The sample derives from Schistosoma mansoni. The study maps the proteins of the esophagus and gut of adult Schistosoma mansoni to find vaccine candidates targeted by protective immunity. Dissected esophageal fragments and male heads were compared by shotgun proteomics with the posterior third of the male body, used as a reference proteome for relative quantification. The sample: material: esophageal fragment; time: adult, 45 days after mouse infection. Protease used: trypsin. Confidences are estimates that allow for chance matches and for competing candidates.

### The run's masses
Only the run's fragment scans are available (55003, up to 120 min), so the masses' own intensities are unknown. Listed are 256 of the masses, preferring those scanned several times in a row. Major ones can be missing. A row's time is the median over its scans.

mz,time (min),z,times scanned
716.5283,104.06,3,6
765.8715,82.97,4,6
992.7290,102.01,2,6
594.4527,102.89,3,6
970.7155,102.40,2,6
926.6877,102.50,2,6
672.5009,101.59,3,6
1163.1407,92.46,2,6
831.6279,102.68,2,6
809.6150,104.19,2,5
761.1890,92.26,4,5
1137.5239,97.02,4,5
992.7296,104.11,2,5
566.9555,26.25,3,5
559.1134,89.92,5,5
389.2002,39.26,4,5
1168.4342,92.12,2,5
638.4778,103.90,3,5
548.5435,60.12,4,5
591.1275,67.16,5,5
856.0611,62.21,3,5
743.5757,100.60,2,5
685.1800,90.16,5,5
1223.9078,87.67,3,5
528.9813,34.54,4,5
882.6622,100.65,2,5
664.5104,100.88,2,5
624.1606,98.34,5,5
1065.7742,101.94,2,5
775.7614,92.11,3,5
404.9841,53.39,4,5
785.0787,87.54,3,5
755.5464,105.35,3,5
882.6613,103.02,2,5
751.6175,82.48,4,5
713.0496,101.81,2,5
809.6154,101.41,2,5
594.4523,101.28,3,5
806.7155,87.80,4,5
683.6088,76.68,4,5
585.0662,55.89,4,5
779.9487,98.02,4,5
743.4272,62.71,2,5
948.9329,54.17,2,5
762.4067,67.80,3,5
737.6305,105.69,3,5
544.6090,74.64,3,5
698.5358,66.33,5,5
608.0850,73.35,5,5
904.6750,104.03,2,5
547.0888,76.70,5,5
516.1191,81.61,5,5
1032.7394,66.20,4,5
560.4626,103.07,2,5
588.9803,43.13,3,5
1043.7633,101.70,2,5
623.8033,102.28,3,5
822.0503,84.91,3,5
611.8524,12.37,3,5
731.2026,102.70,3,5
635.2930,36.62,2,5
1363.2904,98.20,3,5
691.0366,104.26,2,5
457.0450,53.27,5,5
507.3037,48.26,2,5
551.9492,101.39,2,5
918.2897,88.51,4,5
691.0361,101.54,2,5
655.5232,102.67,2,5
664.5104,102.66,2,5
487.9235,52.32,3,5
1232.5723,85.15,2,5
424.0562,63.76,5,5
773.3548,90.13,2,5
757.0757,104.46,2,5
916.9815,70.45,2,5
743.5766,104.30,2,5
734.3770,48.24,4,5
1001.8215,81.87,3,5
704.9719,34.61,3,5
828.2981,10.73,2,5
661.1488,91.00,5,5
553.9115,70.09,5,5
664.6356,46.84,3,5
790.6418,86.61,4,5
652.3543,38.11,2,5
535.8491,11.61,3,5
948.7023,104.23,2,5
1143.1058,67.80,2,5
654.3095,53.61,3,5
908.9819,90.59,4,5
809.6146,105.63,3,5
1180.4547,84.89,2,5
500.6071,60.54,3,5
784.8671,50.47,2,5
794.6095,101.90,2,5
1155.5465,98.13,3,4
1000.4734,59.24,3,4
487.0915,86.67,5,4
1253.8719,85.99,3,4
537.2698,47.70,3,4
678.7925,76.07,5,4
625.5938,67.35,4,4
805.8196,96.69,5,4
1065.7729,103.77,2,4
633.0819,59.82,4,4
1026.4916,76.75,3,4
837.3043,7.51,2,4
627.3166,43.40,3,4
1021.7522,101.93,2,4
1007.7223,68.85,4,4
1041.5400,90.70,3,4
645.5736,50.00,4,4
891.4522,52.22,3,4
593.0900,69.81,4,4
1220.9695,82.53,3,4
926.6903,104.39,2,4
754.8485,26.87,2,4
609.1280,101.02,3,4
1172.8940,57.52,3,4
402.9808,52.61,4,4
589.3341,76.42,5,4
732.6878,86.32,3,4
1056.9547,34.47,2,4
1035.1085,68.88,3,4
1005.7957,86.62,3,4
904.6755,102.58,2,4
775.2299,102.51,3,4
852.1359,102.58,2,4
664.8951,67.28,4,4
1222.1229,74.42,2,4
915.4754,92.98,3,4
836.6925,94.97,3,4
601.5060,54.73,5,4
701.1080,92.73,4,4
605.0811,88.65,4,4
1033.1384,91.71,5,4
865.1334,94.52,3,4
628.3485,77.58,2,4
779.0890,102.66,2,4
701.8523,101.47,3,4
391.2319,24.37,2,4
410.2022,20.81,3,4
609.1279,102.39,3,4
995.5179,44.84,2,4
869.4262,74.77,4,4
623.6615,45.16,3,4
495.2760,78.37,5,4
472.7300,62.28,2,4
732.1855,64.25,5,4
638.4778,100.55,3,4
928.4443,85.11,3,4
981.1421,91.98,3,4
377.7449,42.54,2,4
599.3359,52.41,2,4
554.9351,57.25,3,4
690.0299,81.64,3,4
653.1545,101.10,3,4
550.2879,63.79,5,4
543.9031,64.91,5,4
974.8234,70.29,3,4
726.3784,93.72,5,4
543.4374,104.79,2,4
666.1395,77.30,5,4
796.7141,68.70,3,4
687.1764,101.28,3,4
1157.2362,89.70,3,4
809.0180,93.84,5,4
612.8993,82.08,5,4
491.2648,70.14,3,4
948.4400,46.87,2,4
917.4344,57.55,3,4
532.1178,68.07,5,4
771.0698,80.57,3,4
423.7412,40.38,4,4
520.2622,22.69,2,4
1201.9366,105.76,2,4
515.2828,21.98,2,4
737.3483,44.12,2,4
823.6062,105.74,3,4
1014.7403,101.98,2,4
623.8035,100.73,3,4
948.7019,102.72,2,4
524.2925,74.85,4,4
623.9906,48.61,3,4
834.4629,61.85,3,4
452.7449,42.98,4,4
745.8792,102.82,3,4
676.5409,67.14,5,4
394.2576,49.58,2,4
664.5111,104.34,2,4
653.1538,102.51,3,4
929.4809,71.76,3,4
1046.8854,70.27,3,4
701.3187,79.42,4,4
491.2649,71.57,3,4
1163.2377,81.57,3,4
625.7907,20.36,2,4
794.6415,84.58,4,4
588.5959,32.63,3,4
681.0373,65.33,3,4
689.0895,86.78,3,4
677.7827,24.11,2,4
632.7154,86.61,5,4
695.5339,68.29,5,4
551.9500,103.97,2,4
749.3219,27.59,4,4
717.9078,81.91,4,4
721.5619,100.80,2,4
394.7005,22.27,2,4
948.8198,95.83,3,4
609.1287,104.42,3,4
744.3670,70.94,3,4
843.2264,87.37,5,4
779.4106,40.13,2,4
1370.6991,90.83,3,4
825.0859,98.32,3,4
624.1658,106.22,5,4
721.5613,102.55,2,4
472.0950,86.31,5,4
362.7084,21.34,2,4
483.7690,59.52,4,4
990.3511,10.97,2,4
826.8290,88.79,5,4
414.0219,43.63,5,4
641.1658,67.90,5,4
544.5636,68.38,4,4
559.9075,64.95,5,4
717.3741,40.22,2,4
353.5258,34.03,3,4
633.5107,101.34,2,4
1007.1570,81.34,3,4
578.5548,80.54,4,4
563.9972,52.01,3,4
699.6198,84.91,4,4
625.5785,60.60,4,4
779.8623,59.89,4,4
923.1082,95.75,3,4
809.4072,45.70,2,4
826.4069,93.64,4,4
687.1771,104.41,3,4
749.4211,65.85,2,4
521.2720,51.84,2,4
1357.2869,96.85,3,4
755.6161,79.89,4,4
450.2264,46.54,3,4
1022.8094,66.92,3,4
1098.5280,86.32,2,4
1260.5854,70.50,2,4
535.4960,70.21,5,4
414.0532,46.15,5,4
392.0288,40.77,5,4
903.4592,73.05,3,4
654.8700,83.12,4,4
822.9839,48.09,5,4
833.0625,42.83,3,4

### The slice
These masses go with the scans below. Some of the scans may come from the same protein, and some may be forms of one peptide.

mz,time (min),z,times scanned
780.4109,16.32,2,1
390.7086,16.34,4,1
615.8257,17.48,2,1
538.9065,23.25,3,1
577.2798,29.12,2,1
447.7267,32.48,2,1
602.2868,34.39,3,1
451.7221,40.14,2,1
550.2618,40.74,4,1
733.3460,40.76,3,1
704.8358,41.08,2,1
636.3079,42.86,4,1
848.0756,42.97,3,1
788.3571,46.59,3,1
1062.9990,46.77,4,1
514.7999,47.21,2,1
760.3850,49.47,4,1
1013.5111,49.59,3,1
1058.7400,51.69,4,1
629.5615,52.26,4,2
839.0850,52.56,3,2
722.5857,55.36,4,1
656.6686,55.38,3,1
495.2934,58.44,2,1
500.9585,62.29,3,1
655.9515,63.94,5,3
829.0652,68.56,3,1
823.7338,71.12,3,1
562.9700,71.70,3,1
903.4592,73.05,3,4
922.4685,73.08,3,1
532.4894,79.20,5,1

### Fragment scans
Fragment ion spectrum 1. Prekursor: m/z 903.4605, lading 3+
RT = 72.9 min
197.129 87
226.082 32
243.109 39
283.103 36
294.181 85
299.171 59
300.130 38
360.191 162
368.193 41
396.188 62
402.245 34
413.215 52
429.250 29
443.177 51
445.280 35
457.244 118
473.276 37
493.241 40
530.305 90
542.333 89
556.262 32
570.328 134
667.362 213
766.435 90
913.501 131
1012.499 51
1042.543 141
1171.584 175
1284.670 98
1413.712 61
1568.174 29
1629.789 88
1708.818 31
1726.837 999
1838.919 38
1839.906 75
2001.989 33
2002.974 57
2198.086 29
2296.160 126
Fragment annotation:
y3 +NIR: 402.245
y4 +Q: 530.305
y5 +H: 667.362
y6 +V: 766.435
y7 +F: 913.501
y8 +E: 1042.543
y9 +E: 1171.584
y10 +I: 1284.670
y11 +E: 1413.712
y13 +SE: 1629.789
y14 +P: 1726.837
y16 +YL: 2002.974
y19 +PPV: 2296.160
b3 +LGQ: 299.171
b4 +N: 413.215
y14-H2O: 1708.818
b4-NH3: 396.188
b5-NH3: 493.241
internal PV: 197.129
internal QN: 243.109
internal PPV: 294.181
internal GQN: 300.130
internal PVY: 360.191
internal PSEE: 443.177
internal PPVY: 457.244
internal PVYL: 473.276
internal PSEEI: 556.262
internal PPVYL: 570.328
Putative IDs:
- LGQNPPVYLPSEEIEEFVHQNIR, probability 99%
Source protein: Protein transport protein sec16 (A0A5K4FBX4)

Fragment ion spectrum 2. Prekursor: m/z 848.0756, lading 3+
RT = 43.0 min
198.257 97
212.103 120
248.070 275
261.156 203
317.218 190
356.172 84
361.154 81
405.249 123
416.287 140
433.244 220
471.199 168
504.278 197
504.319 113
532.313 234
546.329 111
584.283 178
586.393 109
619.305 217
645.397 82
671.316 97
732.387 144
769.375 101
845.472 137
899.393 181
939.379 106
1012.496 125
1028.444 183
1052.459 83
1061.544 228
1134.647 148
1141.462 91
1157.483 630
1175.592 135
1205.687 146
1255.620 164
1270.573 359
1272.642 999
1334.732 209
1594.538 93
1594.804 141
Fragment annotation:
y2 +NK: 261.156
y4 +KD: 504.278
y5 +D: 619.305
y6 +I: 732.387
y7 +L: 845.472
y9 +SE: 1061.544
y10 +N: 1175.592
y11 +P: 1272.642
b3 +AFH: 356.172
b4 +D: 471.199
b5 +L: 584.283
b6 +S: 671.316
b8 +NN: 899.393
b9 +E: 1028.444
b10 +E: 1157.483
b11 +L: 1270.573
y11-NH3: 1255.620
internal PN: 212.103
Putative IDs:
- AFHDLSNNEELPNSELIDKDNK, probability 99%
Source protein: Protein transport protein sec16 (A0A5K4FBX4)

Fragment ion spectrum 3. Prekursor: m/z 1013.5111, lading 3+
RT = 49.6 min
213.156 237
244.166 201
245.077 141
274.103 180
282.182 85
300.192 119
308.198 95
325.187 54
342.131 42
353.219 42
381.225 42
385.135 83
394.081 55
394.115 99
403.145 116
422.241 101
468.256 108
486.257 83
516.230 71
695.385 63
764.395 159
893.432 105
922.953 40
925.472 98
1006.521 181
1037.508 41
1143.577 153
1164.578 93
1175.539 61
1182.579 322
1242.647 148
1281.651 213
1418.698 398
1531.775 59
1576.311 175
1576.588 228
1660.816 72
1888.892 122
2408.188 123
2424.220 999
Fragment annotation:
y2 +PK: 244.166
y3 +H: 381.225
y4 +S: 468.256
y6 +NI: 695.385
y8 +TE: 925.472
y10 +EQ: 1182.579
y11 +V: 1281.651
y12 +H: 1418.698
y13 +I: 1531.775
y14 +E: 1660.816
y21: 2424.220
b2 +IV: 213.156
b3 +S: 300.192
b5 +AD: 486.257
y10-H2O: 1164.578
b3-H2O: 282.182
b4-H2O: 353.219
internal DE: 245.077
internal SAD: 274.103
internal PPI: 308.198
internal PIN: 325.187
internal DEP: 342.131
internal SADE: 403.145
internal PPIN: 422.241
Putative IDs:
- IVSADEPPINLNDEIHVEQTENISHPK, probability 99%
Source protein: Protein transport protein sec16 (A0A5K4FBX4)

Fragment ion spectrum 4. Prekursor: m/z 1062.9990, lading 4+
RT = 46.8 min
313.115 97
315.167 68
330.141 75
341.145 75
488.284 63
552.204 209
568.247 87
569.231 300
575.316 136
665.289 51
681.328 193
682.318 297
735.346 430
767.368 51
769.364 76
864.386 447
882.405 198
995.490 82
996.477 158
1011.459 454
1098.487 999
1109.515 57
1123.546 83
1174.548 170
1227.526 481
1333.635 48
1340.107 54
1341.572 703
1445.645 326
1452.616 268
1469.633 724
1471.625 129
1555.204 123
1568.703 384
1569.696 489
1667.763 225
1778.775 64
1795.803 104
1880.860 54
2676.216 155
Fragment annotation:
y4: 488.284
y5 +S: 575.316
y6 +C[Carbamidomethyl]: 735.346
y7 +E: 864.386
y8 +F: 1011.459
y9 +S: 1098.487
y10 +E: 1227.526
y11 +N: 1341.572
y12 +Q: 1469.633
y13 +V: 1568.703
y14 +V: 1667.763
y12-NH3: 1452.616
y34-NH3++: 1880.860
b3-NH3: 341.145
b5-H2O: 568.247
b5-NH3: 569.231
b6-H2O: 681.328
b6-NH3: 682.318
b8-H2O: 882.405
b9-H2O: 995.490
b9-NH3: 996.477
b10-H2O: 1123.546
internal NIS: 315.167
internal TNN: 330.141
y13 13C: 1569.696
Putative IDs:
- QQTNNISNIQSSGTVGEKDSIHDQVVQNESFEC[Carbamidomethyl]SAELR, probability 90%
Source protein: Protein transport protein sec16 (A0A5K4FBX4)

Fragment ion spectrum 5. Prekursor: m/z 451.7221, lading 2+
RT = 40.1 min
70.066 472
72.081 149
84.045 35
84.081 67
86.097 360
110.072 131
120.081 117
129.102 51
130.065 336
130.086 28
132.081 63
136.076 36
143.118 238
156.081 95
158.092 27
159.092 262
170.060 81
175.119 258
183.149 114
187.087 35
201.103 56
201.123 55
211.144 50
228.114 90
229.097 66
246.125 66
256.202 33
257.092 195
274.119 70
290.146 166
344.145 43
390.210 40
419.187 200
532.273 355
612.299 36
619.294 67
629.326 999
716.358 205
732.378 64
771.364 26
Fragment annotation:
y1 +R: 175.119
y2 +D: 290.146
y3 +E: 419.187
y4 +L: 532.273
y5 +P: 629.326
y6 +S: 716.358
b2 +WS: 274.119
y1-NH3: 158.092
y5-NH3: 612.299
a2: 246.125
internal PL-CO: 183.149
internal PL: 211.144
immonium P: 70.066
immonium E-H2O: 84.045
immonium L/I: 86.097
immonium W: 159.092
Putative IDs:
- WSPLEDR, probability 99%
Source protein: Actin-related protein 2/3 complex subunit (A0A5K4F1Q8)

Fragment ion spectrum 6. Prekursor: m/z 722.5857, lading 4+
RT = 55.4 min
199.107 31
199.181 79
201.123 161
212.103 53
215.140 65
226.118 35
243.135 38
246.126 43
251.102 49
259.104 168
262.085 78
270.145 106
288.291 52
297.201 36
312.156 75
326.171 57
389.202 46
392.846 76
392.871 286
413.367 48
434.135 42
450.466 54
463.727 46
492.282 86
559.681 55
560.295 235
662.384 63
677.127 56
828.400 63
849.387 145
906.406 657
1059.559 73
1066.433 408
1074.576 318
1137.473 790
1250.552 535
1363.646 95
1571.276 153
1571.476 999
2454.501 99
Fragment annotation:
y4: 560.295
y7 +SSD: 849.387
y8 +G: 906.406
y9 +C[Carbamidomethyl]: 1066.433
y10 +A: 1137.473
y11 +L: 1250.552
y12 +L: 1363.646
b4: 389.202
b3-H2O: 270.145
internal TV: 201.123
internal PN: 212.103
internal TC[Carbamidomethyl]: 262.085
Putative IDs:
- STVTC[Carbamidomethyl]IDWHPNNVLLAC[Carbamidomethyl]GSSDFHTR, probability 90%
Source protein: Actin-related protein 2/3 complex subunit (A0A5K4F1Q8)

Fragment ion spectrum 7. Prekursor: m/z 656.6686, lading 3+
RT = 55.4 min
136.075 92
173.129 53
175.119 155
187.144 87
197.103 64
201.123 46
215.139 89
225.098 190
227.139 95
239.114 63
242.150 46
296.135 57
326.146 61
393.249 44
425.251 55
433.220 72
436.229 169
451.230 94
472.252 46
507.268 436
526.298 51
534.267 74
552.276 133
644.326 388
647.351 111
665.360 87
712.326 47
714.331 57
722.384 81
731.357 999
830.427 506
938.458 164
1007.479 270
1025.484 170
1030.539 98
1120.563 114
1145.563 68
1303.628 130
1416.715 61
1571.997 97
Fragment annotation:
y1 +R: 175.119
y3 +FN: 436.229
y4 +A: 507.268
y5 +H: 644.326
y6 +S: 731.357
y7 +V: 830.427
y8++ +L: 472.252
y9 +S: 1030.539
y10 +D: 1145.563
y12 +GT: 1303.628
y13 +L: 1416.715
b2 +[Acetyl]-AI: 227.139
b4 +SH: 451.230
b5 +T: 552.276
b6 +L: 665.360
b7 +G: 722.384
b9 +TD: 938.458
b10 +S: 1025.484
y6-NH3: 714.331
b4-H2O: 433.220
b5-H2O: 534.267
b6-H2O: 647.351
b10-H2O: 1007.479
b11-H2O: 1120.563
internal IS-CO: 173.129
internal TL-CO: 187.144
internal SH-CO: 197.103
internal IS: 201.123
internal TL: 215.139
internal SH: 225.098
internal HT: 239.114
internal SHA: 296.135
internal SHT: 326.146
Putative IDs:
- [Acetyl]-AISHTLGTDSLVSHAFNR, probability 99%
Source protein: Actin-related protein 2/3 complex subunit (A0A5K4F1Q8)

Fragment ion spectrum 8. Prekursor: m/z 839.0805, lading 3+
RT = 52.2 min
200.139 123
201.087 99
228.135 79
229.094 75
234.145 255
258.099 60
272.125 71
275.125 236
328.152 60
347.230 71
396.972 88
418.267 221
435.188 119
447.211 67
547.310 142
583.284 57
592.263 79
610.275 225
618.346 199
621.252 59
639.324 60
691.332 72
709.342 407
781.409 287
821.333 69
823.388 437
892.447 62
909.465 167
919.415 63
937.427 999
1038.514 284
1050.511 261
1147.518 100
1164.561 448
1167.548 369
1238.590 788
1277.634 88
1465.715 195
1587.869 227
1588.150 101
Fragment annotation:
y2 +SK: 234.145
y3 +I: 347.230
y4 +A: 418.267
y5 +E: 547.310
y6 +A: 618.346
y7 +Y: 781.409
y8 +Q: 909.465
y9 +E: 1038.514
y10 +E: 1167.548
y11 +A: 1238.590
y13 +NI: 1465.715
b2 +HH: 275.125
b4 +AT: 447.211
b5 +Y: 610.275
b6 +V: 709.342
b7 +N: 823.388
b8 +N: 937.427
b9 +L: 1050.511
b10 +N: 1164.561
b11 +I: 1277.634
b11++: 639.324
y8-NH3: 892.447
b3-H2O: 328.152
b5-H2O: 592.263
b6-H2O: 691.332
b8-H2O: 919.415
b10-NH3: 1147.518
internal NL-CO: 200.139
internal AE: 201.087
internal NL: 228.135
internal NN: 229.094
internal AEA: 272.125
internal YAEA: 435.188
Putative IDs:
- HHATYVNNLNIAEEQYAEAISK, probability 99%
Source protein: Superoxide dismutase (G4VSQ5)

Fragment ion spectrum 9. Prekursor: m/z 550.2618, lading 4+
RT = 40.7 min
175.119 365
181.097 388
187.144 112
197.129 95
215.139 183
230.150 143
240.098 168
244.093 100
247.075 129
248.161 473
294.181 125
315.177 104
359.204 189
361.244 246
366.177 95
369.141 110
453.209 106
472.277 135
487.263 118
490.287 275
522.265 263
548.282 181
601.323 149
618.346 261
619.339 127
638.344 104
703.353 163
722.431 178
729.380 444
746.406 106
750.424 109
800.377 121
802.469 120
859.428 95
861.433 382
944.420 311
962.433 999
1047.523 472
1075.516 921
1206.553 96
Fragment annotation:
y2 +TK: 248.161
y3 +I: 361.244
y4 +E: 490.287
y5 +Q: 618.346
y6 +Q: 746.406
y7 +D: 861.433
b3 +LDH: 366.177
b4 +S: 453.209
b6 +IH: 703.353
b9 +DSG: 962.433
b10 +L: 1075.516
b11 +M: 1206.553
y2-H2O: 230.150
y4-H2O: 472.277
y5-NH3: 601.323
y6-NH3: 729.380
b5-H2O: 548.282
b9-H2O: 944.420
a10: 1047.523
internal IT-CO: 187.144
internal IT-H2O: 197.129
internal IT: 215.139
internal DQ: 244.093
internal MD: 247.075
Putative IDs:
- LDHSIHDSGLMMDQQEITK, probability 99%
Source protein: Protein transport protein sec16 (A0A5K4FBX4)

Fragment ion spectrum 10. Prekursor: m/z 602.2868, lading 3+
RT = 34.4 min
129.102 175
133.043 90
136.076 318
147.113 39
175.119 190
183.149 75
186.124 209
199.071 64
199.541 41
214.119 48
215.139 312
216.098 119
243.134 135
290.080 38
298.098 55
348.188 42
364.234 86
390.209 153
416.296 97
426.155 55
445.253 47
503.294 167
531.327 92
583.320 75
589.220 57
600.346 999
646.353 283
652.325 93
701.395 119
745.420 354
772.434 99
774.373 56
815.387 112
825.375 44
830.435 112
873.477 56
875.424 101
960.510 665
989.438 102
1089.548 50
Fragment annotation:
y1 +R: 175.119
y3 +TN: 390.209
y4 +L: 503.294
y5 +P: 600.346
y6 +T: 701.395
y7 +E: 830.435
b3 +IIH: 364.234
b5 +C[Carbamidomethyl]Q: 652.325
b6 +Y: 815.387
y5-NH3: 583.320
internal LT: 215.139
internal TN: 216.098
internal C[Carbamidomethyl]E: 290.080
internal HC[Carbamidomethyl]: 298.098
internal HC[Carbamidomethyl]Q: 426.155
internal HC[Carbamidomethyl]QY: 589.220
immonium C(cam): 133.043
immonium Y: 136.076
Putative IDs:
- IIHC[Carbamidomethyl]QYC[Carbamidomethyl]ETPLTNR, probability 99%
Source protein: Protein yippee-like (c18726_g1_i1, A0A146MHE5)

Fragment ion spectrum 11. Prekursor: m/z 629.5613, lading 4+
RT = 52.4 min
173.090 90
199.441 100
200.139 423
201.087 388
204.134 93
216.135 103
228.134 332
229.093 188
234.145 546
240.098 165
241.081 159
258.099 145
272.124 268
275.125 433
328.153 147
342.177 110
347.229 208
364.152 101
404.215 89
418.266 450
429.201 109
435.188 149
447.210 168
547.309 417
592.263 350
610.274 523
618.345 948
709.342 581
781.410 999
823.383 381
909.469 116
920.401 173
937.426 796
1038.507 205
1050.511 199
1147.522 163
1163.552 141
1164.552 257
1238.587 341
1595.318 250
The same neutral mass as scan 8, in a different charge state and at about the same time. The peaks in common include scan 8's y3, y4, y5, y6, y7, y8, y9 and y11.
Fragment annotation:
y2 +SK: 234.145
y3 +I: 347.229
y4 +A: 418.266
y5 +E: 547.309
y6 +A: 618.345
y7 +Y: 781.410
y8 +Q: 909.469
y9 +E: 1038.507
y11 +AE: 1238.587
b2 +HH: 275.125
b4 +AT: 447.210
b5 +Y: 610.274
b6 +V: 709.342
b7 +N: 823.383
b8 +N: 937.426
b9 +L: 1050.511
b10 +N: 1164.552
y2-H2O: 216.135
b3-H2O: 328.153
b4-H2O: 429.201
b5-H2O: 592.263
b8-NH3: 920.401
b10-NH3: 1147.522
internal AT: 173.090
internal NL-CO: 200.139
internal AE: 201.087
internal NL: 228.134
internal NN: 229.093
internal AEA: 272.124
internal NNL: 342.177
internal YAE: 364.152
internal YAEA: 435.188
Putative IDs:
- HHATYVNNLNIAEEQYAEAISK, probability 99%
Source protein: Superoxide dismutase (G4VSQ5)

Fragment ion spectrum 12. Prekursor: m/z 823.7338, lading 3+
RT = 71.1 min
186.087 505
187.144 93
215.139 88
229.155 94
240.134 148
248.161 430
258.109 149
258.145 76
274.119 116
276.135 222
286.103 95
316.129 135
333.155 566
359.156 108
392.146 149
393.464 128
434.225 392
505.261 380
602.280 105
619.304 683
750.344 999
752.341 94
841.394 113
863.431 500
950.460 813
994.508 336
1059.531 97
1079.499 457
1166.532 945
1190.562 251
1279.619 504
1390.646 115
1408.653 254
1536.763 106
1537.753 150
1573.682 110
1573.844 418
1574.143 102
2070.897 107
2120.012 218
Fragment annotation:
y2 +TK: 248.161
y4 +GE: 434.225
y5 +A: 505.261
y6 +N: 619.304
y7 +M: 750.344
y8 +L: 863.431
y9 +S: 950.460
y10 +E: 1079.499
y11 +S: 1166.532
y12 +L: 1279.619
y13 +E: 1408.653
y14 +K: 1536.763
b2 +NA: 186.087
b3 +F: 333.155
b10: 1190.562
y6-NH3: 602.280
y13-H2O: 1390.646
y19-NH3: 2120.012
b3-NH3: 316.129
internal TL-CO: 187.144
internal TL: 215.139
internal EK-H2O: 240.134
internal QE: 258.109
internal EK: 258.145
internal FQ: 276.135
internal QET: 359.156
y14 13C: 1537.753
Putative IDs:
- NAFQETLEKELSESLMNAGETK, probability 99%
Source protein: Protein transport protein sec16 (A0A5K4FBX4)

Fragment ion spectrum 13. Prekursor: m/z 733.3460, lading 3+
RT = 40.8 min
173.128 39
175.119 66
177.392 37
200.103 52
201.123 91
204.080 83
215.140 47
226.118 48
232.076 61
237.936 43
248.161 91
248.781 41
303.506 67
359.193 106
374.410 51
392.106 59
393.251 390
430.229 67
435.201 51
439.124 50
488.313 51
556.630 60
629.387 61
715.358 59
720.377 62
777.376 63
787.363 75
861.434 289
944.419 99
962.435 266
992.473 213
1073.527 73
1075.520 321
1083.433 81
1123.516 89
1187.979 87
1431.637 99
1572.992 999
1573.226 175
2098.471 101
Same neutral mass as scan 9, in a different charge state and at about the same time. Recurring here: scan 9's b9, b10, y2 and y7.
Fragment annotation:
y2 +TK: 248.161
y7: 861.434
y8 +M: 992.473
y9 +M: 1123.516
b9: 962.435
b10 +L: 1075.520
b4-H2O: 435.201
b9-H2O: 944.419
a2: 201.123
Putative IDs:
- LDHSIHDSGLMMDQQEITK, probability 90%
Source protein: Protein transport protein sec16 (A0A5K4FBX4)

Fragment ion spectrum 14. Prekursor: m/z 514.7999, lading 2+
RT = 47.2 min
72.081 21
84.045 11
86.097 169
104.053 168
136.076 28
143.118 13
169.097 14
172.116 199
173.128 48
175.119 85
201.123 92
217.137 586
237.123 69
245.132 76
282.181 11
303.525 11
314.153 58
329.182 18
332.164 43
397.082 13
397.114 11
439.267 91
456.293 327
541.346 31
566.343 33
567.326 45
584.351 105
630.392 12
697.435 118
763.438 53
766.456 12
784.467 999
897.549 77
Fragment annotation:
y1 +R: 175.119
y4 +PAL: 456.293
y5 +Q: 584.351
y6 +L: 697.435
y7 +S: 784.467
y8 +I: 897.549
b2 +MI: 245.132
b3 +S: 332.164
y4-NH3: 439.267
y5-NH3: 567.326
y7-H2O: 766.456
b3-H2O: 314.153
a2: 217.137
internal PA: 169.097
internal IS-CO: 173.128
internal IS: 201.123
internal PAL: 282.181
internal SLQ: 329.182
immonium Q-NH3: 84.045
immonium L/I: 86.097
immonium M: 104.053
Putative IDs:
- MISLQPALR, probability 99%
Source protein: Superoxide dismutase (G4VSQ5)

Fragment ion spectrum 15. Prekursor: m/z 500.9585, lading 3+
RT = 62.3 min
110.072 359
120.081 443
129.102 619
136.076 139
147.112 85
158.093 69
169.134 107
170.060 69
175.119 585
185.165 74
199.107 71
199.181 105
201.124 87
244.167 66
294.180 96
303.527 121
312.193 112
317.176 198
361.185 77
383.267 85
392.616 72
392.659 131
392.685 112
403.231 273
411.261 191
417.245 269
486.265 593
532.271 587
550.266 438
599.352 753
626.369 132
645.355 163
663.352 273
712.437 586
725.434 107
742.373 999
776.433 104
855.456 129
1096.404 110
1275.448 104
Fragment annotation:
y1 +R: 175.119
y3 +ID: 403.231
y4 +M[Oxidation]: 550.266
y5 +L: 663.352
y6 +L: 776.433
b2++ +WK: 158.093
b5 +PTL: 626.369
b6 +V: 725.434
y4-CH4SO: 486.265
y5-CH4SO: 599.352
y6-CH4SO: 712.437
internal PTL-H2O: 294.180
internal PTL: 312.193
internal PTLV: 411.261
Putative IDs:
- WKPTLVLLM[Oxidation]IDR, probability 99%
Source protein: Actin-related protein 2/3 complex subunit (A0A5K4F1Q8)

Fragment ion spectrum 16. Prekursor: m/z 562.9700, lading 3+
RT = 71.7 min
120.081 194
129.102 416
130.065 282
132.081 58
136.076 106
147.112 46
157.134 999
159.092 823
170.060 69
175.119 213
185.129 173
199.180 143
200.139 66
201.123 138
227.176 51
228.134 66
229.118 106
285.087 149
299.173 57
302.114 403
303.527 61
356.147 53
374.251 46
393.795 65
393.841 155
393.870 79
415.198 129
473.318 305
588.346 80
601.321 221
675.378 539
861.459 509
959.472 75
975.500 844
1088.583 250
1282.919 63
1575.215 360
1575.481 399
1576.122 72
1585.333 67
Fragment annotation:
y1 +R: 175.119
y3 +AK: 374.251
y4 +V: 473.318
y5 +D: 588.346
y6 +S: 675.378
y7 +W: 861.459
y8 +N: 975.500
y9 +I: 1088.583
b2 +AI: 185.129
a2: 157.134
internal II-CO: 199.180
internal AK: 200.139
internal DI-CO: 201.123
internal II: 227.176
internal IN: 228.134
internal DI: 229.118
internal WD: 302.114
internal IWD: 415.198
immonium W: 159.092
Putative IDs:
- AIWDIINWSDVAKR, probability 99%
Source protein: Superoxide dismutase (G4VSQ5)

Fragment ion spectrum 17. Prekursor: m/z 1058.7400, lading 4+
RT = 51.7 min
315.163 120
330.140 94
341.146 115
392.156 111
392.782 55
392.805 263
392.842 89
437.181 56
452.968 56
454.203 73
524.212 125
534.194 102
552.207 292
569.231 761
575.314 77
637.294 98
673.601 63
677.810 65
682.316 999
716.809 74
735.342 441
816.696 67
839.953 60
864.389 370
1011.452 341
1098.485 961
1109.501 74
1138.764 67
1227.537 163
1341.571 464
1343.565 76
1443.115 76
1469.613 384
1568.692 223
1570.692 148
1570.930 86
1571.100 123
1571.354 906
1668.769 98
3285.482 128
Relative to scan 4, the neutral mass is about 17.04 Da lighter. Shared peaks include that scan's y6, y7, y8, y9, y10, y11, y12 and y13.
Fragment annotation:
y5: 575.314
y6 +C[Carbamidomethyl]: 735.342
y7 +E: 864.389
y8 +F: 1011.452
y9 +S: 1098.485
y10 +E: 1227.537
y11 +N: 1341.571
y12 +Q: 1469.613
y13 +V: 1568.692
b3 +[Gln->pyro-Glu]-QQT: 341.146
b5 +NN: 569.231
b6 +I: 682.316
b4-H2O: 437.181
b5-NH3: 552.207
internal TNN: 330.140
Putative IDs:
- [Gln->pyro-Glu]-QQTNNISNIQSSGTVGEKDSIHDQVVQNESFEC[Carbamidomethyl]SAELR, probability 90%
Source protein: Protein transport protein sec16 (A0A5K4FBX4)

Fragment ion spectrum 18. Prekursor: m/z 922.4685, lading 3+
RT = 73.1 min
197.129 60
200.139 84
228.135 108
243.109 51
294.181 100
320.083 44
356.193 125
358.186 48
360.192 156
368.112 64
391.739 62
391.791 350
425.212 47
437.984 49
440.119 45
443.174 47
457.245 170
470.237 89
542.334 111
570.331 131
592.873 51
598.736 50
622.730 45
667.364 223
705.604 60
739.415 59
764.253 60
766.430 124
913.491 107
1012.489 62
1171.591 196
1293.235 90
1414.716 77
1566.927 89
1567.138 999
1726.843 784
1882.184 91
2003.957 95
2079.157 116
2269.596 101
Fragment annotation:
y5: 667.364
y6 +V: 766.430
y9 +EEF: 1171.591
y14: 1726.843
b2 +[Carbamidomethyl]-LG: 228.135
b3 +Q: 356.193
b4 +N: 470.237
a2: 200.139
internal PPV: 294.181
internal PVY: 360.192
internal PSEE: 443.174
internal PPVY: 457.245
internal PPVYL: 570.331
Putative IDs:
- [Carbamidomethyl]-LGQNPPVYLPSEEIEEFVHQNIR, probability 40%
Source protein: Protein transport protein sec16 (A0A5K4FBX4), if the peptide is right

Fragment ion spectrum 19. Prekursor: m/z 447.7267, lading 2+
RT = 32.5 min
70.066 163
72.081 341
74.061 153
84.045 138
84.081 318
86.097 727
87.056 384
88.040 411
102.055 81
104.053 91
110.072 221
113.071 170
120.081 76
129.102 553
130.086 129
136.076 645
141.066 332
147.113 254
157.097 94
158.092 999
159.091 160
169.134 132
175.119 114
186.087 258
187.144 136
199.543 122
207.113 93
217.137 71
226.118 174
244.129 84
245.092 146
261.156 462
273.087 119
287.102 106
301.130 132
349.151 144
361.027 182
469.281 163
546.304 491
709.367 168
Fragment annotation:
y1 +K: 147.113
y2 +N: 261.156
y4 +VW: 546.304
y5 +Y: 709.367
b2 +NA: 186.087
b3 +Y: 349.151
y1-H2O: 129.102
y1-NH3: 130.086
y2-NH3: 244.129
a1: 87.056
a2: 158.092
internal WN: 301.130
immonium V: 72.081
immonium K-NH3: 84.081
immonium Y: 136.076
immonium W: 159.091
Putative IDs:
- NAYVWNK, probability 98%
Source protein: Actin-related protein 2/3 complex subunit (A0A5K4F1Q8)

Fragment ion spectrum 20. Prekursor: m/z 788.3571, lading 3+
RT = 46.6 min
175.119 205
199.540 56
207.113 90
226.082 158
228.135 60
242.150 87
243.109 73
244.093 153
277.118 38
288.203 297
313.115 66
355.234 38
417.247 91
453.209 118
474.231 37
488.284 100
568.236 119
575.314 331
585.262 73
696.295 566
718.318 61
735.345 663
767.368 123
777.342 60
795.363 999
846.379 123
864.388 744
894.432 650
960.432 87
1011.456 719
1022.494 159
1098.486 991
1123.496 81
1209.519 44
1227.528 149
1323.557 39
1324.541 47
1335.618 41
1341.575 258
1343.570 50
Compared with scan 4, this peptide measures about 1885.92 Da lighter. Recurring here: scan 4's y4, y5, y6, y7, y8, y9, y10 and y11.
Fragment annotation:
y1 +R: 175.119
y2 +L: 288.203
y3 +E: 417.247
y4 +A: 488.284
y5 +S: 575.314
y6 +C[Carbamidomethyl]: 735.345
y7 +E: 864.388
y8 +F: 1011.456
y9 +S: 1098.486
y10 +E: 1227.528
y11 +N: 1341.575
b4: 453.209
b5 +D: 568.236
b6 +Q: 696.295
b7 +V: 795.363
b8 +V: 894.432
b9 +Q: 1022.494
y6-NH3: 718.318
y7-H2O: 846.379
y10-H2O: 1209.519
y11-H2O: 1323.557
y11-NH3: 1324.541
a7: 767.368
internal QV: 228.135
internal QN: 243.109
internal DQ: 244.093
internal FE: 277.118
Putative IDs:
- DSIHDQVVQNESFEC[Carbamidomethyl]SAELR, probability 99%
Source protein: Protein transport protein sec16 (A0A5K4FBX4)

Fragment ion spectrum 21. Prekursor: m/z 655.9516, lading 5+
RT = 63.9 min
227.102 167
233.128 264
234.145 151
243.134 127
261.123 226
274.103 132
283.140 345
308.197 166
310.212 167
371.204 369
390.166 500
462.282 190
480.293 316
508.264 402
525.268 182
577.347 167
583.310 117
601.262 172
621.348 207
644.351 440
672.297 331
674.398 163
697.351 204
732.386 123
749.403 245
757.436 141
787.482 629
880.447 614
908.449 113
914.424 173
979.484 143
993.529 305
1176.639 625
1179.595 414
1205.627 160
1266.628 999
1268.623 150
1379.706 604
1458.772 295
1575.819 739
Fragment annotation:
y2 +SK: 234.145
y3 +H: 371.204
y4 +H: 508.264
y5 +L: 621.348
y6 +Q: 749.403
y7 +M: 880.447
y8 +I: 993.529
y10 +GE: 1179.595
y11 +S: 1266.628
y12 +I: 1379.706
y14 +PV: 1575.819
b4: 480.293
b5 +P: 577.347
b6 +P: 674.398
b7 +L: 787.482
b10 +PYE: 1176.639
b13 +PNA: 1458.772
y6-NH3: 732.386
b4-H2O: 462.282
internal EP: 227.102
internal PY-CO: 233.128
internal LE: 243.134
internal PY: 261.123
internal SGE: 274.103
internal PNA: 283.140
internal LPP: 308.197
internal PVI: 310.212
internal PYE: 390.166
internal PNALE: 525.268
internal PVISGE: 583.310
internal PYEPN: 601.262
internal PYEPNA: 672.297
internal PPLPYE: 697.351
Putative IDs:
- KHTLPPLPYEPNALEPVISGEIMQLHHSK, probability 99%
Source protein: Superoxide dismutase (G4VSQ5)

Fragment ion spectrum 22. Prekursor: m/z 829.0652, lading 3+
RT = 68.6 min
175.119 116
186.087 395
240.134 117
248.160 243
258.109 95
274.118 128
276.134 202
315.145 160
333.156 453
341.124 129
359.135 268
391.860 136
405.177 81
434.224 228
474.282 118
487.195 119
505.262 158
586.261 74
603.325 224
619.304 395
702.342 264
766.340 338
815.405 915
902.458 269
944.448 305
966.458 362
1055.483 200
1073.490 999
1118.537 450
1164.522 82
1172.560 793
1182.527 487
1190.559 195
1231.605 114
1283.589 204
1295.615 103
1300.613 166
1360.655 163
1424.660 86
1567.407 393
Compared with scan 12, this peptide measures about 15.99 Da heavier. The peaks in common include that scan's b2, b3, b10, y2, y4, y5 and y6. Shifted by that mass: scan 12's y7 to 766.340, y9 to 966.458, y11 to 1182.527, y12 to 1295.615, y13 to 1424.660.
Fragment annotation:
y2 +TK: 248.160
y4 +GE: 434.224
y5 +A: 505.262
y6 +N: 619.304
y7 +M[Oxidation]: 766.340
y9 +SL: 966.458
y11 +SE: 1182.527
y12 +L: 1295.615
y13 +E: 1424.660
b2 +NA: 186.087
b3 +F: 333.156
b10: 1190.559
y7-CH4SO: 702.342
y9-CH4SO: 902.458
y11-CH4SO: 1118.537
y11-H2O: 1164.522
y13-CH4SO: 1360.655
b3-H2O: 315.145
b10-H2O: 1172.560
internal QE: 258.109
internal FQ: 276.134
internal FQE: 405.177
Putative IDs:
- NAFQETLEKELSESLM[Oxidation]NAGETK, probability 99%
Source protein: Protein transport protein sec16 (A0A5K4FBX4)
Likely also present: DGWQVEEPDEWLR (2+, m/z 829.88): y1 175.119, b3 359.135, y3 474.282, b4 487.195, b5 586.261, y4 603.325, y6 815.405, y7 944.448, y8 1073.490, y10 1300.613

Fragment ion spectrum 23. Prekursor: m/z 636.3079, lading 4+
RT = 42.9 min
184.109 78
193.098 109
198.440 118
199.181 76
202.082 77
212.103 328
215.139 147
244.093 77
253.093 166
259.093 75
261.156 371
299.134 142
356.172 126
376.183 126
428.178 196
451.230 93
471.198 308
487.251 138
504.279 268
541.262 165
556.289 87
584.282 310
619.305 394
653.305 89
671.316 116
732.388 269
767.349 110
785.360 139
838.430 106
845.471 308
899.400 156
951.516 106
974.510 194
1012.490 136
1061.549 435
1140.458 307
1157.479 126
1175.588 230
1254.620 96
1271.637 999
The same neutral mass as scan 2, in a different charge state and at about the same time. Shared peaks include that scan's b10, y2, y4, y5, y6, y7, y9 and y10.
Fragment annotation:
y2 +NK: 261.156
y3 +D: 376.183
y4 +K: 504.279
y5 +D: 619.305
y6 +I: 732.388
y7 +L: 845.471
y8 +E: 974.510
y9 +S: 1061.549
y10 +N: 1175.588
b3 +AFH: 356.172
b4 +D: 471.198
b5 +L: 584.282
b6 +S: 671.316
b7 +N: 785.360
b8 +N: 899.400
b10 +EE: 1157.479
y4-NH3: 487.251
y11-H2O: 1254.620
b6-H2O: 653.305
b7-H2O: 767.349
b10-NH3: 1140.458
a5: 556.289
internal PN-CO: 184.109
internal SN: 202.082
internal PN: 212.103
internal NE: 244.093
internal HD: 253.093
internal EE: 259.093
internal PNS: 299.134
internal PNSE: 428.178
internal PNSEL: 541.262
Putative IDs:
- AFHDLSNNEELPNSELIDKDNK, probability 99%
Source protein: Protein transport protein sec16 (A0A5K4FBX4)

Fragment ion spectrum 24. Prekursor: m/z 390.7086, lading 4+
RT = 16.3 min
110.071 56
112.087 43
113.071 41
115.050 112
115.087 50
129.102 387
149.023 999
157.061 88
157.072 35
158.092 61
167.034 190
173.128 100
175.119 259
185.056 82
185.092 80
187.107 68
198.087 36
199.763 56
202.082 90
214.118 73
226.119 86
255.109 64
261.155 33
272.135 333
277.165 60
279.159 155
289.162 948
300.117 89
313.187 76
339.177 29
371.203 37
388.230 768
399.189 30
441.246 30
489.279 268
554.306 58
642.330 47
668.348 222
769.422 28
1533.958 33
Fragment annotation:
y1 +R: 175.119
y2 +N: 289.162
y3 +V: 388.230
y4 +T: 489.279
b2 +SN: 202.082
y1-NH3: 158.092
y2-NH3: 272.135
y3-NH3: 371.203
b2-NH3: 185.056
b4-NH3: 441.246
internal GG: 115.050
internal PS: 185.092
internal VN: 214.118
internal PSD: 300.117
internal KPS: 313.187
internal PSDV: 399.189
immonium R-NH3: 112.087
Putative IDs:
- SNKKPSDVGGTTVNR, probability 90%
Source protein: Protein transport protein sec16 (A0A5K4FBX4)

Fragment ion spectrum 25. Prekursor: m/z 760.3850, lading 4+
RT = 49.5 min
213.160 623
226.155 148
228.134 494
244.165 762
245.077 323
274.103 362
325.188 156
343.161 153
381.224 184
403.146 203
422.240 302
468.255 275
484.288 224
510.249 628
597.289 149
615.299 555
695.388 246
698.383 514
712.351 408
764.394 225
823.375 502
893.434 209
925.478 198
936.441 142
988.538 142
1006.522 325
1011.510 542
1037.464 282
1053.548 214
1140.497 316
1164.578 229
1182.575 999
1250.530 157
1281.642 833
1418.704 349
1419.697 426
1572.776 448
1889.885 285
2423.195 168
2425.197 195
The same neutral mass as scan 3, in a different charge state and at about the same time. Recurring here: that scan's y2, y3, y4, y6, y8, y10, y11 and y12.
Fragment annotation:
y2 +PK: 244.165
y3 +H: 381.224
y4 +S: 468.255
y6 +NI: 695.388
y8 +TE: 925.478
y10 +EQ: 1182.575
y11 +V: 1281.642
y12 +H: 1418.704
y16: 1889.885
b2 +IV: 213.160
b6: 615.299
b7 +P: 712.351
y2-H2O: 226.155
y16-H2O++: 936.441
b6-H2O: 597.289
internal IN: 228.134
internal DE: 245.077
internal SAD: 274.103
internal PIN: 325.188
internal LND: 343.161
internal SADE: 403.146
internal PPIN: 422.240
y12 13C: 1419.697
Putative IDs:
- IVSADEPPINLNDEIHVEQTENISHPK, probability 99%
Source protein: Protein transport protein sec16 (A0A5K4FBX4)

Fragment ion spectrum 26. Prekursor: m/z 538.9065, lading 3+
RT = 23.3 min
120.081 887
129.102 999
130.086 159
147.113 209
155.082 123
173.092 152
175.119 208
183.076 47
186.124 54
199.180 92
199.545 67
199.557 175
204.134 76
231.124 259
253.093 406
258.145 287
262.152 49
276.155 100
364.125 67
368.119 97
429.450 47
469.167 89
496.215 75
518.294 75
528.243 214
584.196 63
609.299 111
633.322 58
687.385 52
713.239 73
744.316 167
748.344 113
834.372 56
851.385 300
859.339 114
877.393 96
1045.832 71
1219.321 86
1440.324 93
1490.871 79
Fragment annotation:
y1 +K: 147.113
y2 +E: 276.155
y4 +HD: 528.243
y6 +SE: 744.316
y7 +D: 859.339
b4: 496.215
b5 +I: 609.299
y1-H2O: 129.102
y1-NH3: 130.086
y2-H2O: 258.145
internal HDD: 368.119
internal DSEH: 469.167
immonium F: 120.081
Putative IDs:
- KHDDIFDSEHDEK, probability 99%
Source protein: Protein transport protein sec16 (A0A5K4FBX4)

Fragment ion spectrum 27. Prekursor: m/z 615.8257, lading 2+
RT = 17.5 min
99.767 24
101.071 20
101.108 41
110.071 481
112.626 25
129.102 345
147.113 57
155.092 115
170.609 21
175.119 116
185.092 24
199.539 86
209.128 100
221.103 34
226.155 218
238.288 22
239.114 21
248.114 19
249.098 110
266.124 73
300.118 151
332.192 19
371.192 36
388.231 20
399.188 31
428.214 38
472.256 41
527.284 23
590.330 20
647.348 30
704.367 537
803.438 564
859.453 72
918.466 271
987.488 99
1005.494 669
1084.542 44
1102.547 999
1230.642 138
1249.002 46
Fragment annotation:
y1 +R: 175.119
y3 +VN: 388.231
y5 +TT: 590.330
y6 +G: 647.348
y7 +G: 704.367
y8 +V: 803.438
y9 +D: 918.466
y10 +S: 1005.494
y11 +P: 1102.547
b2 +KP: 226.155
b4 +SD: 428.214
b5 +V: 527.284
y4-NH3: 472.256
y10-H2O: 987.488
y11-H2O: 1084.542
b2-NH3: 209.128
a1: 101.108
precursor: 1230.642
internal PS: 185.092
internal PSD: 300.118
internal PSDV: 399.188
Putative IDs:
- KPSDVGGTTVNR, probability 99%
Source protein: Protein transport protein sec16 (A0A5K4FBX4)

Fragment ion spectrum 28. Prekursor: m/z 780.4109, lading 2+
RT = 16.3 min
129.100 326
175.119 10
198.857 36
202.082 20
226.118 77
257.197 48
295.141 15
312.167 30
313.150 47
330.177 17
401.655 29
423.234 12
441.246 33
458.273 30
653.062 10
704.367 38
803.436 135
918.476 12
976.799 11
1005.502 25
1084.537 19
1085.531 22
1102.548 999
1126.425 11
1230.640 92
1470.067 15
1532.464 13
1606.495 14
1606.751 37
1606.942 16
Relative to scan 27, the neutral mass is about 329.17 Da heavier. Recurring here: scan 27's y1, y7, y8, y10 and y11.
Fragment annotation:
y1 +R: 175.119
y7: 704.367
y8 +V: 803.436
y10 +SD: 1005.502
y11 +P: 1102.548
y12 +K: 1230.640
b2 +SN: 202.082
b3 +K: 330.177
b4 +K: 458.273
y11-H2O: 1084.537
y11-NH3: 1085.531
b3-H2O: 312.167
b3-NH3: 313.150
b4-NH3: 441.246
internal KK: 257.197
Putative IDs:
- SNKKPSDVGGTTVNR, probability 99%
Source protein: Protein transport protein sec16 (A0A5K4FBX4)

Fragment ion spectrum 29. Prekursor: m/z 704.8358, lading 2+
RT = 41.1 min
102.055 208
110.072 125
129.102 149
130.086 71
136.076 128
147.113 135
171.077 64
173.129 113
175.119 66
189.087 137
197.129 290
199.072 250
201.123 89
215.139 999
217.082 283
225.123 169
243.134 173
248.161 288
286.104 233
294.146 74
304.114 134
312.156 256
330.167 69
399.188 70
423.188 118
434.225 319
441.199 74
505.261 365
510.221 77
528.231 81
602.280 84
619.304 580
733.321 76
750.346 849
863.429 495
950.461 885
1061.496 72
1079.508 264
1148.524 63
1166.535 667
Against scan 12, this peptide measures about 1060.52 Da lighter. Shared peaks include scan 12's y4, y5, y6, y7, y8, y9, y10 and y11.
Fragment annotation:
y1 +K: 147.113
y2 +T: 248.161
y4 +GE: 434.225
y5 +A: 505.261
y6 +N: 619.304
y7 +M: 750.346
y8 +L: 863.429
y9 +S: 950.461
y10 +E: 1079.508
y11 +S: 1166.535
b2 +EL: 243.134
b3 +S: 330.167
y1-H2O: 129.102
y1-NH3: 130.086
y6-NH3: 602.280
y7-NH3: 733.321
y10-H2O: 1061.496
y11-H2O: 1148.524
b2-H2O: 225.123
b3-H2O: 312.156
b4-H2O: 441.199
b5-H2O: 528.231
a1: 102.055
a2: 215.139
internal LS-CO: 173.129
internal SE-CO: 189.087
internal SE-H2O: 199.072
internal LS: 201.123
internal SE: 217.082
internal SES-H2O: 286.104
internal SES: 304.114
Putative IDs:
- ELSESLMNAGETK, probability 99%
Source protein: Protein transport protein sec16 (A0A5K4FBX4)

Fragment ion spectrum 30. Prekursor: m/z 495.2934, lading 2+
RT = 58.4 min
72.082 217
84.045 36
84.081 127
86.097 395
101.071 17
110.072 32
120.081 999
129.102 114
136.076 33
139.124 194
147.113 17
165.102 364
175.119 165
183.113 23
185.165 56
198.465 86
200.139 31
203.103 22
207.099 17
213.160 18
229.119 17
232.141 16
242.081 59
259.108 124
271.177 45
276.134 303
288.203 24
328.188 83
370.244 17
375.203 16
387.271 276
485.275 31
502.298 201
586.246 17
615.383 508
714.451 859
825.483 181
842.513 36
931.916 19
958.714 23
Fragment annotation:
y1 +R: 175.119
y2 +L: 288.203
y3 +V: 387.271
y4 +D: 502.298
y5 +I: 615.383
y6 +V: 714.451
y7 +Q: 842.513
b2 +FQ: 276.134
b3 +V: 375.203
y2-NH3: 271.177
y3-NH3: 370.244
y4-NH3: 485.275
y7-NH3: 825.483
b2-NH3: 259.108
internal VI-CO: 185.165
internal VI: 213.160
internal ID: 229.119
internal VID: 328.188
immonium V: 72.082
immonium Q-NH3: 84.045
immonium L/I: 86.097
immonium Q: 101.071
immonium F: 120.081
Putative IDs:
- FQVIDVLR, probability 99%
Source protein: Actin-related protein 2/3 complex subunit (A0A5K4F1Q8)

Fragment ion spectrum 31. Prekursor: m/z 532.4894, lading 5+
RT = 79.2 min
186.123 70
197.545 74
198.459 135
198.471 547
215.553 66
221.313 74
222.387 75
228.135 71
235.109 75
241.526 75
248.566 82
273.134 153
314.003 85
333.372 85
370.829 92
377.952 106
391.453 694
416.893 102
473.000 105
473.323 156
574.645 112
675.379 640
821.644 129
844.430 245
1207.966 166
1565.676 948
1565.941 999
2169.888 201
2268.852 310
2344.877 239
Fragment annotation:
y4: 473.323
y6 +SD: 675.379
b7: 844.430
a2: 186.123
Putative IDs:
- NVRPDYVKAIWDIINWSDVAKR, probability 60%
Source protein: Superoxide dismutase (G4VSQ5), if the peptide is right

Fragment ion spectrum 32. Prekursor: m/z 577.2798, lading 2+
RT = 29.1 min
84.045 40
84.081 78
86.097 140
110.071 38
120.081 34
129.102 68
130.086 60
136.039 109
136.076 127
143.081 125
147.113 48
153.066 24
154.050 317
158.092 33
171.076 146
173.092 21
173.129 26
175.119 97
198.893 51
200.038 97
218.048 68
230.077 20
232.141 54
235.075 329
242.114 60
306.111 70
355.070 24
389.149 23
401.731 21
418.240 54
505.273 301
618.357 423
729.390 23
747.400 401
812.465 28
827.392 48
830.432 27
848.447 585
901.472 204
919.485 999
Fragment annotation:
y1 +R: 175.119
y2 +G: 232.141
y4 +SV: 418.240
y5 +S: 505.273
y6 +L: 618.357
y7 +E: 747.400
y8 +T: 848.447
y9 +A: 919.485
b2 +SM[Oxidation]: 235.075
b3 +A: 306.111
y1-NH3: 158.092
y7-H2O: 729.390
y8-H2O: 830.432
y9-H2O: 901.472
b2-CH4SO: 171.076
b3-CH4SO: 242.114
b4-H2O: 389.149
internal AT: 173.092
immonium E-H2O: 84.045
immonium L/I: 86.097
Putative IDs:
- SM[Oxidation]ATELSSVGR, probability 99%
Source protein: Actin-related protein 2/3 complex subunit (A0A5K4F1Q8)

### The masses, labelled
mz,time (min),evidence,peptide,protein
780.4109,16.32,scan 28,SNKKPSDVGGTTVNR,Protein transport protein sec16 (A0A5K4FBX4)
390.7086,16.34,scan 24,SNKKPSDVGGTTVNR,Protein transport protein sec16 (A0A5K4FBX4)
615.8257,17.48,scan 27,KPSDVGGTTVNR,Protein transport protein sec16 (A0A5K4FBX4)
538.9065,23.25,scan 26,KHDDIFDSEHDEK,Protein transport protein sec16 (A0A5K4FBX4)
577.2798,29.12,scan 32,SM[Oxidation]ATELSSVGR,Actin-related protein 2/3 complex subunit (A0A5K4F1Q8)
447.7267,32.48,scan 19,NAYVWNK,Actin-related protein 2/3 complex subunit (A0A5K4F1Q8)
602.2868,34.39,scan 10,IIHC[Carbamidomethyl]QYC[Carbamidomethyl]ETPLTNR,Protein yippee-like (A0A146MHE5)
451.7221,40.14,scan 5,WSPLEDR,Actin-related protein 2/3 complex subunit (A0A5K4F1Q8)
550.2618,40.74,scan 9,LDHSIHDSGLMMDQQEITK,Protein transport protein sec16 (A0A5K4FBX4)
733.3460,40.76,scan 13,LDHSIHDSGLMMDQQEITK,Protein transport protein sec16 (A0A5K4FBX4)
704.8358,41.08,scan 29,ELSESLMNAGETK,Protein transport protein sec16 (A0A5K4FBX4)
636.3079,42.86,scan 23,AFHDLSNNEELPNSELIDKDNK,Protein transport protein sec16 (A0A5K4FBX4)
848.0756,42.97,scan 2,AFHDLSNNEELPNSELIDKDNK,Protein transport protein sec16 (A0A5K4FBX4)
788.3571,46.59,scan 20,DSIHDQVVQNESFEC[Carbamidomethyl]SAELR,Protein transport protein sec16 (A0A5K4FBX4)
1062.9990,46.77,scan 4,QQTNNISNIQSSGTVGEKDSIHDQVVQNESFEC[Carbamidomethyl]SAELR,Protein transport protein sec16 (A0A5K4FBX4)
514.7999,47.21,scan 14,MISLQPALR,Superoxide dismutase (G4VSQ5)
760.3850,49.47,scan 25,IVSADEPPINLNDEIHVEQTENISHPK,Protein transport protein sec16 (A0A5K4FBX4)
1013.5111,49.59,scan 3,IVSADEPPINLNDEIHVEQTENISHPK,Protein transport protein sec16 (A0A5K4FBX4)
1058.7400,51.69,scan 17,[Gln->pyro-Glu]-QQTNNISNIQSSGTVGEKDSIHDQVVQNESFEC[Carbamidomethyl]SAELR,Protein transport protein sec16 (A0A5K4FBX4)
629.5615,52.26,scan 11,HHATYVNNLNIAEEQYAEAISK,Superoxide dismutase (G4VSQ5)
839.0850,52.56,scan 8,HHATYVNNLNIAEEQYAEAISK,Superoxide dismutase (G4VSQ5)
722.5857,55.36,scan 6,STVTC[Carbamidomethyl]IDWHPNNVLLAC[Carbamidomethyl]GSSDFHTR,Actin-related protein 2/3 complex subunit (A0A5K4F1Q8)
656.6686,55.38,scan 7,[Acetyl]-AISHTLGTDSLVSHAFNR,Actin-related protein 2/3 complex subunit (A0A5K4F1Q8)
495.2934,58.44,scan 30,FQVIDVLR,Actin-related protein 2/3 complex subunit (A0A5K4F1Q8)
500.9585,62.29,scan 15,WKPTLVLLM[Oxidation]IDR,Actin-related protein 2/3 complex subunit (A0A5K4F1Q8)
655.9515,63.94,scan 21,KHTLPPLPYEPNALEPVISGEIMQLHHSK,Superoxide dismutase (G4VSQ5)
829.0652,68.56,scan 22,NAFQETLEKELSESLM[Oxidation]NAGETK,Protein transport protein sec16 (A0A5K4FBX4)
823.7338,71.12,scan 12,NAFQETLEKELSESLMNAGETK,Protein transport protein sec16 (A0A5K4FBX4)
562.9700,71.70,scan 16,AIWDIINWSDVAKR,Superoxide dismutase (G4VSQ5)
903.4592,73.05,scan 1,LGQNPPVYLPSEEIEEFVHQNIR,Protein transport protein sec16 (A0A5K4FBX4)
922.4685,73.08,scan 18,[Carbamidomethyl]-LGQNPPVYLPSEEIEEFVHQNIR (only a guess),"Protein transport protein sec16 (A0A5K4FBX4), if the peptide is right"
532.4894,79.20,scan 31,NVRPDYVKAIWDIINWSDVAKR (uncertain),"Superoxide dismutase (G4VSQ5), if the peptide is right"

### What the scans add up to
- Scans 1, 2, 3, 4, 9, 12, 13, 17, 20, 22, 23, 24, 25, 26, 27, 28 and 29: 11 peptides of Protein transport protein sec16 (A0A5K4FBX4). These scans cover residues 34-48, 69-81, 206-224, 260-282, 350-409 and 431-479 of its 1281 residues. Scan 18 may belong here too.
- Scans 5, 6, 7, 15, 19, 30 and 32: 7 peptides of Actin-related protein 2/3 complex subunit (A0A5K4F1Q8). These scans cover residues 2-19, 46-53, 79-85, 91-102, 109-115, 148-172 and 341-351 of its 373 residues.
- Scans 8, 11, 14, 16 and 21: 4 peptides of Superoxide dismutase (G4VSQ5). These scans cover residues 20-70, 76-84 and 198-211 of its 217 residues. Scan 31 may belong here too.